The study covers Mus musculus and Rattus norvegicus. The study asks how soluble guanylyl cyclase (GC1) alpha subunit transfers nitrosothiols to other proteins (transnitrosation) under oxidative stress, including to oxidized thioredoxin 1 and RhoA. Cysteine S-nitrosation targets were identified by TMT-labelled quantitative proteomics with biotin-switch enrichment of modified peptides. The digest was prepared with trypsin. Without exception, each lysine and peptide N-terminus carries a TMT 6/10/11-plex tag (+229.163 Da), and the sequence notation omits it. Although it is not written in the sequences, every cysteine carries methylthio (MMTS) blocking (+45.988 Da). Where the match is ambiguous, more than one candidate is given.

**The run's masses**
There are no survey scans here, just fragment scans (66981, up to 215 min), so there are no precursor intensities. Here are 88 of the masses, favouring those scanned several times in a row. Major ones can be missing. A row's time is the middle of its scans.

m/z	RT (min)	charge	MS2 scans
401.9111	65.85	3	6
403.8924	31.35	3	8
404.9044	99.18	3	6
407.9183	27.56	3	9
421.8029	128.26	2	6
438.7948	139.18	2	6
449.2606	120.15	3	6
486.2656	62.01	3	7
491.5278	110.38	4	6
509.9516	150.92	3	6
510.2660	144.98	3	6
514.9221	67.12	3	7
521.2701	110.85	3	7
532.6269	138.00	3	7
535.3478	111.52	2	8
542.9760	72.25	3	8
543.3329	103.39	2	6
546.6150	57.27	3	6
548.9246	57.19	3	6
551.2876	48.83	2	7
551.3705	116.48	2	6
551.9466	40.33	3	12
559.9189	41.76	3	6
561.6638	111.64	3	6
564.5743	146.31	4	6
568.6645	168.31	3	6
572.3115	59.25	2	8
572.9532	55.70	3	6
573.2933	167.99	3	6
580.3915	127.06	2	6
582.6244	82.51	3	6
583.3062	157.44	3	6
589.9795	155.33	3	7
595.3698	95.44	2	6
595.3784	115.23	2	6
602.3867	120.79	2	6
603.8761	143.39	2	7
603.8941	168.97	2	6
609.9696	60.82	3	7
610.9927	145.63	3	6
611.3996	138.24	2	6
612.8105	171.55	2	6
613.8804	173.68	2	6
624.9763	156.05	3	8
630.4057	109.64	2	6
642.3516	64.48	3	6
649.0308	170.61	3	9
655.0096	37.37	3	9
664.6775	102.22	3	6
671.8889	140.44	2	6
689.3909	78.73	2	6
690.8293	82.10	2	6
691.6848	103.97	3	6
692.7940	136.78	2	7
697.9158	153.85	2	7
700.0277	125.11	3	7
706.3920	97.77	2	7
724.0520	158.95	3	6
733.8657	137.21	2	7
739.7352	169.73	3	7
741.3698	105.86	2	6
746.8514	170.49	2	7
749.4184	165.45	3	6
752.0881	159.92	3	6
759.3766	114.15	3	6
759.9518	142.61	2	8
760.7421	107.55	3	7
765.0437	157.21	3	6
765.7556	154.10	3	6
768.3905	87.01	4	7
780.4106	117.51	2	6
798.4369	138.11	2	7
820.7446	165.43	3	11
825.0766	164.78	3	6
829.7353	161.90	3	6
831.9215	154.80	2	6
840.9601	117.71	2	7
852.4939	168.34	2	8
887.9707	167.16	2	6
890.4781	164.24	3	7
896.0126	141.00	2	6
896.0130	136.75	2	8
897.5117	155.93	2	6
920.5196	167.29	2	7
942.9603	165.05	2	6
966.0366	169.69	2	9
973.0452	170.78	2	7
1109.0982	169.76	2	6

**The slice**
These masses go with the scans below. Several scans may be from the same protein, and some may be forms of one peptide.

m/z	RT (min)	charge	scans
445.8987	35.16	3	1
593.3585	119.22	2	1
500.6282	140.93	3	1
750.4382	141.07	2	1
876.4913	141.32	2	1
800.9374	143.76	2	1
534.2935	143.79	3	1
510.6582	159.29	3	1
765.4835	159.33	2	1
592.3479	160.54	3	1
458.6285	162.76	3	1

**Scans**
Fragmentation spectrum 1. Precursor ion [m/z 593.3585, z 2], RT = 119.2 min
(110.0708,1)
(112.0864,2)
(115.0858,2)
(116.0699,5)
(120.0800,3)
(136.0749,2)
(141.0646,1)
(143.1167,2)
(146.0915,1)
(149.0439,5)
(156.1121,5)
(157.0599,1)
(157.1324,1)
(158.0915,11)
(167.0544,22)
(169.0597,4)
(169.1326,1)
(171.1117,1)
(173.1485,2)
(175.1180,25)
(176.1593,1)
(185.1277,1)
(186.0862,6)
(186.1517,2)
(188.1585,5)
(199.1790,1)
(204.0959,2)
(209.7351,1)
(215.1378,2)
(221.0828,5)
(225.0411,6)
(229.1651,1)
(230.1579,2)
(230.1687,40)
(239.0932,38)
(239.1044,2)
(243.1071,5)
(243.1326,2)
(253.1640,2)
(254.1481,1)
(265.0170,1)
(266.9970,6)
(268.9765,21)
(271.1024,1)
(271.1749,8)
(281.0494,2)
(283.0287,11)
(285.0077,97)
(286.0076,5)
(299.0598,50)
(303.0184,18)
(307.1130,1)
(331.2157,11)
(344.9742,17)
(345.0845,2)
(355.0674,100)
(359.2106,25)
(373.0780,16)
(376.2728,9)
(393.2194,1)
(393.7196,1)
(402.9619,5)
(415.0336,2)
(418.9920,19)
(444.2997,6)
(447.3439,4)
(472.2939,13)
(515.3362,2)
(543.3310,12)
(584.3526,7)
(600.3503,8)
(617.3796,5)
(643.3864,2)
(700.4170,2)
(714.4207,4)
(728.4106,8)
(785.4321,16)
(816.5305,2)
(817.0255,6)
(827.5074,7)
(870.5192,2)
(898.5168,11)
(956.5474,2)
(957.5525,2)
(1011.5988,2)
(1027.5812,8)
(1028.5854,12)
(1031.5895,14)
Labelled peaks: {"175.1180": "y1+ +R", "643.3864": "y6+", "714.4207": "y7+ +A", "827.5074": "y8+ +L", "359.2106": "b1+ +E", "472.2939": "b2+ +L", "543.3310": "b3+ +A", "600.3503": "b4+ +G", "728.4106": "b5+ +Q", "785.4321": "b6+ +G", "898.5168": "b7+ +L", "1011.5988": "b8+ +L", "158.0915": "y1-NH3+", "271.1749": "y2-NH3+", "331.2157": "a1+", "444.2997": "a2+", "515.3362": "a3+", "700.4170": "a5+", "870.5192": "a7+", "584.3526": "parent-H2O++", "243.1071": "internal GQG", "112.0864": "R-NH3 immonium", "230.1687": "whole tag"}
First choice: ELAGQGLLR
Estimated confidence: firm, 99%
Competing matches: none

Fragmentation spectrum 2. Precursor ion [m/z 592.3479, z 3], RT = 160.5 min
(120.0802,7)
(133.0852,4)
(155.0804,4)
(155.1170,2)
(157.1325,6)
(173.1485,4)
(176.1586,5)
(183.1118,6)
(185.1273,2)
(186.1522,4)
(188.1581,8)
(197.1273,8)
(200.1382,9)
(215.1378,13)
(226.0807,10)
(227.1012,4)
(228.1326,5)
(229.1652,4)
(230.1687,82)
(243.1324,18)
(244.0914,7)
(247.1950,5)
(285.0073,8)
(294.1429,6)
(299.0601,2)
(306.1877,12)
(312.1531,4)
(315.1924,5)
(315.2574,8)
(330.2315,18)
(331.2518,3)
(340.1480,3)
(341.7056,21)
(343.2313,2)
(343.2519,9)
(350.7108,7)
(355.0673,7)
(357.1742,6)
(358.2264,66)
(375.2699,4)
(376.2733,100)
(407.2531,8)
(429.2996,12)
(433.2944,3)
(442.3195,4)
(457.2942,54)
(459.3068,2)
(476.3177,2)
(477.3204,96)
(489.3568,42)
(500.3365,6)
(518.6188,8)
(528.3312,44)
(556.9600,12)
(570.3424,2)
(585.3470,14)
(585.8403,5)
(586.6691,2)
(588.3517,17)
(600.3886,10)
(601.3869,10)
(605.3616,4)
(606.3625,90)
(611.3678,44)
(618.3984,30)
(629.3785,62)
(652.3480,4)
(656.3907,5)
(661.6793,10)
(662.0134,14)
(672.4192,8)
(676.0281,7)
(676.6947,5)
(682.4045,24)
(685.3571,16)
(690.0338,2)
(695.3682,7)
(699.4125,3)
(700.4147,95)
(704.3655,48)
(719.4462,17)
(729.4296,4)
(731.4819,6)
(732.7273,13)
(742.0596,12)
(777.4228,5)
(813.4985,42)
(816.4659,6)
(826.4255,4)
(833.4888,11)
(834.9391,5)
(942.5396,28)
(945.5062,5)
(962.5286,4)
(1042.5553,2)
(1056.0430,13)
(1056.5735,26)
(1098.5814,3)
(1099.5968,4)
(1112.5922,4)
Labelled peaks: {"376.2733": "y1+ +K", "477.3204": "y2+ +T", "606.3625": "y3+ +E", "719.4462": "y4+ +I", "962.5286": "y6+ +QD", "457.2942": "b2+ +NL", "528.3312": "b3+ +A", "629.3785": "b4+ +T", "700.4147": "b5+ +A", "813.4985": "b6+ +L", "1056.5735": "b8+ +QD", "459.3068": "y2-H2O+", "588.3517": "y3-H2O+", "816.4659": "y5-H2O+", "945.5062": "y6-NH3+", "611.3678": "b4-H2O+", "682.4045": "b5-H2O+", "429.2996": "a2+", "500.3365": "a3+", "601.3869": "a4+", "672.4192": "a5+", "586.6691": "parent-NH3+++", "157.1325": "internal LA-CO", "185.1273": "internal LA", "215.1378": "internal IE-CO", "243.1324": "internal IE", "244.0914": "internal QD", "357.1742": "internal LQD", "230.1687": "whole tag"}
First choice: NLATALQDIETK
Estimated confidence: fair, 65%
Competing matches: NLAATLQDIETK (speculative, 5%); none of these (speculative, 30%)
These differ by one swap of neighbours.

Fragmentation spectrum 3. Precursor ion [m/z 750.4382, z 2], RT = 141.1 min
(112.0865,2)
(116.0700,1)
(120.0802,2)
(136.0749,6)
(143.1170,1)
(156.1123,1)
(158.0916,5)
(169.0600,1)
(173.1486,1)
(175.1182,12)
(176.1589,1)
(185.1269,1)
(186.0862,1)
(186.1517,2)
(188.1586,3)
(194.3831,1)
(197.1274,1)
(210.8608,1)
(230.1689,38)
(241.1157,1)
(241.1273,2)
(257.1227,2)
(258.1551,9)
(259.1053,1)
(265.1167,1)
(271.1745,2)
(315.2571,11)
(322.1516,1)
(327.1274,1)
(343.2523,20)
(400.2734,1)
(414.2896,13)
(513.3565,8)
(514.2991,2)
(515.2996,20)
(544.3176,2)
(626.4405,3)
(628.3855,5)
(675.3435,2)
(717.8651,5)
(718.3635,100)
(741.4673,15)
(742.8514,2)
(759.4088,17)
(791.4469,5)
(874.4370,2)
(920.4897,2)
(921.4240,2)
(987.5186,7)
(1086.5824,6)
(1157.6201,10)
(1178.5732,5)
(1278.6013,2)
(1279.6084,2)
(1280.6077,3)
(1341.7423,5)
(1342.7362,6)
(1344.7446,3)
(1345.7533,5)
Labelled peaks: {"175.1182": "y1+ +R", "544.3176": "y5+", "759.4088": "y7+ +SQ", "874.4370": "y8+ +D", "987.5186": "y9+ +L", "1086.5824": "y10+ +V", "1157.6201": "y11+ +A", "343.2523": "b1+ +L", "414.2896": "b2+ +A", "513.3565": "b3+ +V", "626.4405": "b4+ +L", "741.4673": "b5+ +D", "158.0916": "y1-NH3+", "271.1745": "y2-NH3+", "315.2571": "a1+", "257.1227": "internal QAG", "112.0865": "R-NH3 immonium", "230.1689": "whole tag"}
First choice: LAVLDSQAGQIR
Estimated confidence: firm, 99%
Competing matches: none
Looks chimeric with: LGDLYEEEM[Oxidation]R (2+), giving y2+ 322.1516, b2+ 400.2734, b3+ 515.2996, b4+ 628.3855, b5+ 791.4469, b6+ 920.4897, b8+ 1178.5732

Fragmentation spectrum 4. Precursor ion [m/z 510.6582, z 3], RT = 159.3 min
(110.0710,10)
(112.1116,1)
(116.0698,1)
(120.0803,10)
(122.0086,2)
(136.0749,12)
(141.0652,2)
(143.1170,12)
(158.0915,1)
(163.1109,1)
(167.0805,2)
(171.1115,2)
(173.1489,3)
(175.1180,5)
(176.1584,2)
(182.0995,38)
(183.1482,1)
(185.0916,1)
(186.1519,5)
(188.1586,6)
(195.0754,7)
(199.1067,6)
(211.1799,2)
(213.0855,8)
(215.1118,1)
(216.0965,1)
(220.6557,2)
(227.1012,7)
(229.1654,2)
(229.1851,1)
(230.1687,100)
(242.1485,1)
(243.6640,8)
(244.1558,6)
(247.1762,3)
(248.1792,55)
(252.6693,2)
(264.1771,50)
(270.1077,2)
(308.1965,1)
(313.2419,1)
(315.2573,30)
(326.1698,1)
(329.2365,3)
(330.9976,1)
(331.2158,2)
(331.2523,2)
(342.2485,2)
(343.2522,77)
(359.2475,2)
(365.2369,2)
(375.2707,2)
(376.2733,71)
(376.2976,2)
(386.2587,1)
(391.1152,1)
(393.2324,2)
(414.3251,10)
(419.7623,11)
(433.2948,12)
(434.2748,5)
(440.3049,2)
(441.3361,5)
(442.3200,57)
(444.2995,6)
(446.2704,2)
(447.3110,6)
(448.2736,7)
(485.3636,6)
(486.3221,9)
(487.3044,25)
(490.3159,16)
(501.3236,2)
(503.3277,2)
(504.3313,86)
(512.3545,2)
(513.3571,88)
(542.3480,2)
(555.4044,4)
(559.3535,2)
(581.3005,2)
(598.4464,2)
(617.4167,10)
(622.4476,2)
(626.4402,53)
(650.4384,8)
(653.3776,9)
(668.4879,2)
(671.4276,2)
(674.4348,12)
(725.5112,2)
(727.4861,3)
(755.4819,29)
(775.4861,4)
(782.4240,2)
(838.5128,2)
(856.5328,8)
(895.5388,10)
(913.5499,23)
Labelled peaks: {"376.2733": "y1+ +K", "504.3313": "y2+ +Q", "252.6693": "y2++", "617.4167": "y3+ +I", "674.4348": "y4+ +G", "775.4861": "y5+ +T", "343.2522": "b1+ +L", "442.3200": "b2+ +V", "513.3571": "b3+ +A", "626.4402": "b4+ +L", "755.4819": "b5+ +E", "856.5328": "b6+ +T", "913.5499": "b7+ +G", "359.2475": "y1-NH3+", "486.3221": "y2-H2O+", "487.3044": "y2-NH3+", "244.1558": "y2-NH3++", "838.5128": "b6-H2O+", "895.5388": "b7-H2O+", "315.2573": "a1+", "414.3251": "a2+", "485.3636": "a3+", "598.4464": "a4+", "727.4861": "a5+", "143.1170": "internal VA-CO", "171.1115": "internal VA", "242.1485": "internal IQ", "230.1687": "whole tag"}
First choice: LVALETGIQK
Estimated confidence: firm, 99%
Competing matches: none

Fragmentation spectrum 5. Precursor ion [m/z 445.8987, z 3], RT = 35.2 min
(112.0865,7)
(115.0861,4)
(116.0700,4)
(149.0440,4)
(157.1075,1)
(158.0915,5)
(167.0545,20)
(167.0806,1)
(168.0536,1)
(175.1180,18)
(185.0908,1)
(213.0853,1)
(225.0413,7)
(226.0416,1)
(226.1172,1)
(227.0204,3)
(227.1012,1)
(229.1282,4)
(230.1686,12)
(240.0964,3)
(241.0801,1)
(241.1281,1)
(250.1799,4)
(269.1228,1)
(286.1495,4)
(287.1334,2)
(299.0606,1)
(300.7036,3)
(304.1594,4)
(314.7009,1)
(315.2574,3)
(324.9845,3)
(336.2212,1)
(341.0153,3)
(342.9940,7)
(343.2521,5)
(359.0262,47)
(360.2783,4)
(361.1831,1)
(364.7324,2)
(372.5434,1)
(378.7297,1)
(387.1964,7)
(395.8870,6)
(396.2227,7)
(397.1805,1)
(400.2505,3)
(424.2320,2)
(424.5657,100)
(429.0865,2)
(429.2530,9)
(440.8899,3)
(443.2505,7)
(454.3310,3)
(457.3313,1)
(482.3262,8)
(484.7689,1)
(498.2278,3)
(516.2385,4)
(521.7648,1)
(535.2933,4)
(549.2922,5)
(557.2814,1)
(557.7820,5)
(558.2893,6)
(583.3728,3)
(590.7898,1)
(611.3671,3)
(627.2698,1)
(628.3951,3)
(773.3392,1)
Labelled peaks: {"175.1180": "y1+ +R", "304.1594": "y2+ +E", "343.2521": "b1+ +L", "250.1799": "b2++ +R", "628.3951": "b3+ +E", "314.7009": "b3++", "378.7297": "b4++ +Q", "443.2505": "b5++ +E", "157.1075": "y1-H2O+", "158.0915": "y1-NH3+", "286.1495": "y2-H2O+", "287.1334": "y2-NH3+", "387.1964": "y3-CH4SO+", "516.2385": "y4-CH4SO+", "773.3392": "y6-CH4SO+", "482.3262": "b2-NH3+", "611.3671": "b3-NH3+", "315.2574": "a1+", "424.5657": "parent-CH4SO+++", "112.0865": "R-NH3 immonium", "230.1686": "whole tag"}
First choice: LREQEM[Oxidation]ER
Estimated confidence: firm, 99%
Competing matches: none

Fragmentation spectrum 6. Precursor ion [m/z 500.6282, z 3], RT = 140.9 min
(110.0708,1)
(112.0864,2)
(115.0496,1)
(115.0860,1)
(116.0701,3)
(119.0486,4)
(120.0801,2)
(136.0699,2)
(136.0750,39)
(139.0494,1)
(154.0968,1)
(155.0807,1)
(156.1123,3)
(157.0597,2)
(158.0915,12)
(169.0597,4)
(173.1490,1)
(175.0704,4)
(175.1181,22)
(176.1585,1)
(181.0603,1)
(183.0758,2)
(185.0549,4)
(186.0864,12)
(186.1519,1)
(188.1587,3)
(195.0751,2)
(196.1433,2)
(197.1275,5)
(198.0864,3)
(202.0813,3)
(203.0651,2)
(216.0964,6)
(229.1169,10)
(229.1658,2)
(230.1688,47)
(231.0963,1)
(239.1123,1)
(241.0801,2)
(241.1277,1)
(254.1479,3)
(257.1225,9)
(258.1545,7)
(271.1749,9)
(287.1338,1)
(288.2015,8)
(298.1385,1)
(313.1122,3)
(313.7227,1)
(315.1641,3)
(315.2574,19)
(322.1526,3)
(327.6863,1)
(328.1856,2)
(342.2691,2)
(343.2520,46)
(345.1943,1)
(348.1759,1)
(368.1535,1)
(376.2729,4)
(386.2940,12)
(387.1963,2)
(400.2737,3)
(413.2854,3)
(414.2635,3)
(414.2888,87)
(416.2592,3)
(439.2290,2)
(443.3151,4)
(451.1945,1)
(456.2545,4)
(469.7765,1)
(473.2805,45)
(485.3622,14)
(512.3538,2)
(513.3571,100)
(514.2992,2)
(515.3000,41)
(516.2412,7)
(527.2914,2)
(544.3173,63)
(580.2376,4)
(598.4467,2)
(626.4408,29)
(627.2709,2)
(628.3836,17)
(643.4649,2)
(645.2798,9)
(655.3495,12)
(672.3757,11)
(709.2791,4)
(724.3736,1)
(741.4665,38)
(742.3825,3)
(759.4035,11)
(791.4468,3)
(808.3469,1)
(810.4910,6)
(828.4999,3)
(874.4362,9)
Same neutral mass as scan 3, at another charge and at about the same time. Recurring here: that scan's b2+, b3+, b4+, b5+, y1+, y5+, y7+ and y8+.
Labelled peaks: {"175.1181": "y1+ +R", "288.2015": "y2+ +I", "416.2592": "y3+ +Q", "473.2805": "y4+ +G", "544.3173": "y5+ +A", "672.3757": "y6+ +Q", "759.4035": "y7+ +S", "874.4362": "y8+ +D", "343.2520": "b1+ +L", "414.2888": "b2+ +A", "513.3571": "b3+ +V", "626.4408": "b4+ +L", "741.4665": "b5+ +D", "828.4999": "b6+ +S", "158.0915": "y1-NH3+", "271.1749": "y2-NH3+", "456.2545": "y4-NH3+", "527.2914": "y5-NH3+", "655.3495": "y6-NH3+", "742.3825": "y7-NH3+", "810.4910": "b6-H2O+", "315.2574": "a1+", "386.2940": "a2+", "485.3622": "a3+", "598.4467": "a4+", "175.0704": "internal DS-CO", "185.0549": "internal DS-H2O", "186.0864": "internal GQ", "198.0864": "internal SQ-H2O", "203.0651": "internal DS", "216.0964": "internal SQ", "229.1169": "internal LD", "257.1225": "internal QAG", "287.1338": "internal SQA", "328.1856": "internal VLD", "112.0864": "R-NH3 immonium", "230.1688": "whole tag"}
First choice: LAVLDSQAGQIR
Estimated confidence: firm, 99%
Competing matches: none

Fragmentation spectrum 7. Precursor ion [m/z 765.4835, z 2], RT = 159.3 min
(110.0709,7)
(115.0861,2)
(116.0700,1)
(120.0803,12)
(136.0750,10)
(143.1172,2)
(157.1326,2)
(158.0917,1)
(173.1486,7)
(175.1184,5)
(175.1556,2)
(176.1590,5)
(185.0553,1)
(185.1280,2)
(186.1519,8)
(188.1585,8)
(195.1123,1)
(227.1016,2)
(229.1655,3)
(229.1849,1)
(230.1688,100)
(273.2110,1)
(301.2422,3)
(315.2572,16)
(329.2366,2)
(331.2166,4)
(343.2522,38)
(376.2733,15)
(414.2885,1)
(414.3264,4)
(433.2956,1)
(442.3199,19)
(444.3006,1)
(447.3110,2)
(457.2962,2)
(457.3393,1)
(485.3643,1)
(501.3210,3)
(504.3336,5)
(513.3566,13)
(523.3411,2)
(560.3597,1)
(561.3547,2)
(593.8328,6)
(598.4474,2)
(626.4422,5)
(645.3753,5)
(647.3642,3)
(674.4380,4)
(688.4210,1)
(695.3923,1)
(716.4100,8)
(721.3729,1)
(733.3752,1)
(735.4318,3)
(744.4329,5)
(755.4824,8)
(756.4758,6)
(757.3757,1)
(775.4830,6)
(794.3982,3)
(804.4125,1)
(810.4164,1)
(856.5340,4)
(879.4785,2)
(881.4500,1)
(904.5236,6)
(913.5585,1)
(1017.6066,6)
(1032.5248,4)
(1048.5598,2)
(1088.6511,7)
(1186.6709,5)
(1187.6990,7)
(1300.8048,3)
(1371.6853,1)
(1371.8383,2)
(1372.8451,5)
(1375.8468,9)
Same neutral mass as scan 4, in a different charge state and at about the same time. The peaks in common include that scan's b4+, b5+, b6+, b7+, y1+, y2+, y4+ and y5+.
Labelled peaks: {"376.2733": "y1+ +K", "504.3336": "y2+ +Q", "674.4380": "y4+ +GI", "775.4830": "y5+ +T", "904.5236": "y6+ +E", "1017.6066": "y7+ +L", "1088.6511": "y8+ +A", "343.2522": "b1+ +L", "442.3199": "b2+ +V", "513.3566": "b3+ +A", "626.4422": "b4+ +L", "755.4824": "b5+ +E", "856.5340": "b6+ +T", "913.5585": "b7+ +G", "315.2572": "a1+", "414.3264": "a2+", "485.3643": "a3+", "598.4474": "a4+", "756.4758": "parent-H2O++", "230.1688": "whole tag"}
First choice: LVALETGIQK
Estimated confidence: firm, 99%
Competing matches: none
Looks chimeric with: LNM[Oxidation]EAINYM[Oxidation]AADGDFK (3+), giving b2+ 457.2962, y2+ 523.3411, y4+ 695.3923, b4+ 733.3752, b5+ 804.4125, y5+ 810.4164, y6+ 881.4500

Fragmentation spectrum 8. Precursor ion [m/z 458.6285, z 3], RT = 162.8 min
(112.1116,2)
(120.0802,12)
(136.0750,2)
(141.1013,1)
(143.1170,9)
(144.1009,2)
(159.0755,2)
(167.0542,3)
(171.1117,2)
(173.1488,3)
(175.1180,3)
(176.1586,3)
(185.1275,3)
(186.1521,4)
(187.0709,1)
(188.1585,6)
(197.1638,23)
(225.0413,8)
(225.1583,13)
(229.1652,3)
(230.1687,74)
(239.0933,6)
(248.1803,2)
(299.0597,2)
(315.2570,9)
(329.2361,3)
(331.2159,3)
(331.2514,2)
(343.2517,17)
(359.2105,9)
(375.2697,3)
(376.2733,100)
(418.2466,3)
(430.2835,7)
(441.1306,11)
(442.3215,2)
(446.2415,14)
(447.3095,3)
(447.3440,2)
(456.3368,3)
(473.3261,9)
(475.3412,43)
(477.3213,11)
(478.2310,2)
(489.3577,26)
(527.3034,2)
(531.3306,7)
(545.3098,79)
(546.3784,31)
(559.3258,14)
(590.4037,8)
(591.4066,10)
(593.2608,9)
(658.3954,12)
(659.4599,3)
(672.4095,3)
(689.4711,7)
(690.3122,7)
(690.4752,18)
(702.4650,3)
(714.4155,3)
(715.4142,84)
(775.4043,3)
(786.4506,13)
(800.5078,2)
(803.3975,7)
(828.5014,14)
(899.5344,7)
Labelled peaks: {"376.2733": "y1+ +K", "475.3412": "y2+ +V", "546.3784": "y3+ +A", "659.4599": "y4+ +L", "343.2517": "b1+ +I", "430.2835": "b2+ +S", "545.3098": "b3+ +D", "658.3954": "b4+ +L", "715.4142": "b5+ +G", "828.5014": "b6+ +L", "899.5344": "b7+ +A", "527.3034": "b3-H2O+", "315.2570": "a1+", "800.5078": "a6+", "143.1170": "internal LG-CO", "171.1117": "internal LG", "185.1275": "internal LA", "230.1687": "whole tag"}
First choice: ISDLGLAVK
Estimated confidence: firm, 99%
Competing matches: none

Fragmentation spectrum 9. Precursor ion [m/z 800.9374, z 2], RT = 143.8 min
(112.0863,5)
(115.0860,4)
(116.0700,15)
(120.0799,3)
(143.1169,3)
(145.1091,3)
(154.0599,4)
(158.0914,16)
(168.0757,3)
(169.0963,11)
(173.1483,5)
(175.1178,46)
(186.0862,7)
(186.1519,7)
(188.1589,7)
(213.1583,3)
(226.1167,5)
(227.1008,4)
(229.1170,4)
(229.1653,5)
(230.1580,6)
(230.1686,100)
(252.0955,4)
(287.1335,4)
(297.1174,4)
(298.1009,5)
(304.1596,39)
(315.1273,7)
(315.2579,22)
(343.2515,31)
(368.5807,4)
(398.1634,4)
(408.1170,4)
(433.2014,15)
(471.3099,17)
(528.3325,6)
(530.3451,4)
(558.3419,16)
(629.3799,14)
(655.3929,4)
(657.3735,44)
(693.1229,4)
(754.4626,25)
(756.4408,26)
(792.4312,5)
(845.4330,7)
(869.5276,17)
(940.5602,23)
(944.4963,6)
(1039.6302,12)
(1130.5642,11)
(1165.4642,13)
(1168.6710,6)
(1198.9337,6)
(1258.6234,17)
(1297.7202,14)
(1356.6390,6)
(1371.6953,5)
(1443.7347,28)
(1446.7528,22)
Labelled peaks: {"175.1178": "y1+ +R", "304.1596": "y2+ +E", "433.2014": "y3+ +E", "845.4330": "y7+", "944.4963": "y8+ +V", "1130.5642": "y10+ +GE", "1258.6234": "y11+ +Q", "343.2515": "b1+ +L", "471.3099": "b2+ +Q", "528.3325": "b3+ +G", "657.3735": "b4+ +E", "756.4408": "b5+ +V", "869.5276": "b6+ +L", "940.5602": "b7+ +A", "1039.6302": "b8+ +V", "1168.6710": "b9+ +E", "1297.7202": "b10+ +E", "158.0914": "y1-NH3+", "287.1335": "y2-NH3+", "315.2579": "a1+", "629.3799": "a4+", "186.0862": "internal QG", "213.1583": "internal VL", "229.1170": "internal EV", "297.1174": "internal QGE-H2O", "315.1273": "internal QGE", "112.0863": "R-NH3 immonium", "230.1686": "whole tag"}
First choice: LQGEVLAVEEER
Estimated confidence: firm, 99%
Competing matches: none

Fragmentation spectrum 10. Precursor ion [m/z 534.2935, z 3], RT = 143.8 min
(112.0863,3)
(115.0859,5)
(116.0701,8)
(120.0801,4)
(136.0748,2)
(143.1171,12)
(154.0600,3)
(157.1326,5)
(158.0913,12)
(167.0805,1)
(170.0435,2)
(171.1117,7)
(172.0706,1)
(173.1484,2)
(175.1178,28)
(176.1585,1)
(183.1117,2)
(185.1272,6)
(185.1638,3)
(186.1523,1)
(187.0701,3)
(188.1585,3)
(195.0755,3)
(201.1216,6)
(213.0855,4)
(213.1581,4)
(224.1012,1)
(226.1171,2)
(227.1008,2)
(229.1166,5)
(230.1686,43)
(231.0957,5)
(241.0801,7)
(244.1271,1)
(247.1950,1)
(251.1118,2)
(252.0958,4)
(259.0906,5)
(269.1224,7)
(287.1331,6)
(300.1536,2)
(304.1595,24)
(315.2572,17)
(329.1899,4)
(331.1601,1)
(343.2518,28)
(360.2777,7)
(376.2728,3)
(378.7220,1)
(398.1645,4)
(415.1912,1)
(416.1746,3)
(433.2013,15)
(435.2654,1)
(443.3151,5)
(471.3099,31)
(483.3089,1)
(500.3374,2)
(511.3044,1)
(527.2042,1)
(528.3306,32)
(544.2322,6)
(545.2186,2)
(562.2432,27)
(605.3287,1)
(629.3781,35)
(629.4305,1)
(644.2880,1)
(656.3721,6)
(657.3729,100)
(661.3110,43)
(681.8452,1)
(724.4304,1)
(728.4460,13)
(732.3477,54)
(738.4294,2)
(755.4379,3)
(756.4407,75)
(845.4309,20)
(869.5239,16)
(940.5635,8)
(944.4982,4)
Same neutral mass as scan 9, at another charge and at about the same time. Shared peaks include scan 9's b5+, b6+, b7+, y1+, y2+, y3+, y7+ and y8+.
Labelled peaks: {"175.1178": "y1+ +R", "304.1595": "y2+ +E", "433.2013": "y3+ +E", "562.2432": "y4+ +E", "661.3110": "y5+ +V", "331.1601": "y5++", "732.3477": "y6+ +A", "845.4309": "y7+ +L", "944.4982": "y8+ +V", "343.2518": "b1+ +L", "471.3099": "b2+ +Q", "528.3306": "b3+ +G", "657.3729": "b4+ +E", "756.4407": "b5+ +V", "869.5239": "b6+ +L", "940.5635": "b7+ +A", "158.0913": "y1-NH3+", "287.1331": "y2-NH3+", "415.1912": "y3-H2O+", "416.1746": "y3-NH3+", "544.2322": "y4-H2O+", "545.2186": "y4-NH3+", "644.2880": "y5-NH3+", "511.3044": "b3-NH3+", "738.4294": "b5-H2O+", "315.2572": "a1+", "443.3151": "a2+", "500.3374": "a3+", "629.3781": "a4+", "728.4460": "a5+", "143.1171": "internal AV-CO", "157.1326": "internal LA-CO", "171.1117": "internal AV", "185.1272": "internal LA", "185.1638": "internal VL-CO", "187.0701": "internal GE", "201.1216": "internal EV-CO", "213.1581": "internal VL", "229.1166": "internal EV", "231.0957": "internal EE-CO", "241.0801": "internal EE-H2O", "259.0906": "internal EE", "300.1536": "internal AVE", "112.0863": "R-NH3 immonium", "230.1686": "whole tag"}
First choice: LQGEVLAVEEER
Estimated confidence: firm, 99%
Competing matches: none

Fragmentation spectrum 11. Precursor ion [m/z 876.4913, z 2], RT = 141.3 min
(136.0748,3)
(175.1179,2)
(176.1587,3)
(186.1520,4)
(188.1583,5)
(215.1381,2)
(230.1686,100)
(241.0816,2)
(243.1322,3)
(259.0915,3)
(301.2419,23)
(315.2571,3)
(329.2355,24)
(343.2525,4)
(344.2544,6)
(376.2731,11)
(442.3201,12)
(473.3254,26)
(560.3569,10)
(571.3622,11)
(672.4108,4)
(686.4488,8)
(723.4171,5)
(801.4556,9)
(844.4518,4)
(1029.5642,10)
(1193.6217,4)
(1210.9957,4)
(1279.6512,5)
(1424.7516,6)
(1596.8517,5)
Labelled peaks: {"376.2731": "y1+ +K", "473.3254": "y2+ +P", "560.3569": "y3+ +S", "723.4171": "y4+ +Y", "329.2355": "b1+ +V", "442.3201": "b2+ +L", "571.3622": "b3+ +E", "672.4108": "b4+ +T", "801.4556": "b5+ +E", "1029.5642": "b7+ +EV", "1279.6512": "b9+ +YS", "301.2419": "a1+", "215.1381": "internal LE-CO", "241.0816": "internal EE-H2O", "243.1322": "internal LE", "259.0915": "internal EE", "136.0748": "Y immonium", "230.1686": "whole tag"}
First choice: VLETEEVYSPK
Estimated confidence: firm, 99%
Competing matches: none

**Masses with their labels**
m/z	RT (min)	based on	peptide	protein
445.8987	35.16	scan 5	LREQEM[Oxidation]ER	Phldb1 (or a close relative)
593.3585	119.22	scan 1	ELAGQGLLR	Phldb1
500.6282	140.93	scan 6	LAVLDSQAGQIR	Phldb1
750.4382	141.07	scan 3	LAVLDSQAGQIR	Phldb1
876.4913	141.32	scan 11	VLETEEVYSPK	Grk5
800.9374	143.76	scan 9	LQGEVLAVEEER	Phldb1
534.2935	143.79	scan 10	LQGEVLAVEEER	Phldb1
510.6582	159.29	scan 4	LVALETGIQK	Phldb1
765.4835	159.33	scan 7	LVALETGIQK	Phldb1
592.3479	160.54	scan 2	NLATALQDIETK (uncertain)	-
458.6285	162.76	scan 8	ISDLGLAVK	Grk5

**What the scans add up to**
- Scans 1, 3, 4, 5, 6, 7, 9 and 10: 5 peptides of Pleckstrin homology-like domain family B member 1 (Phldb1, Q63312, Rattus norvegicus). These scans cover residues 95-102, 206-217, 277-286, 321-329 and 345-356 of its 831 residues. 1 of the peptides could also come from a close relative.
- Scans 8 and 11: 2 peptides of G protein-coupled receptor kinase 5 (Grk5, Q62833, Rattus norvegicus). These scans cover residues 327-335 and 401-411 of its 590 residues.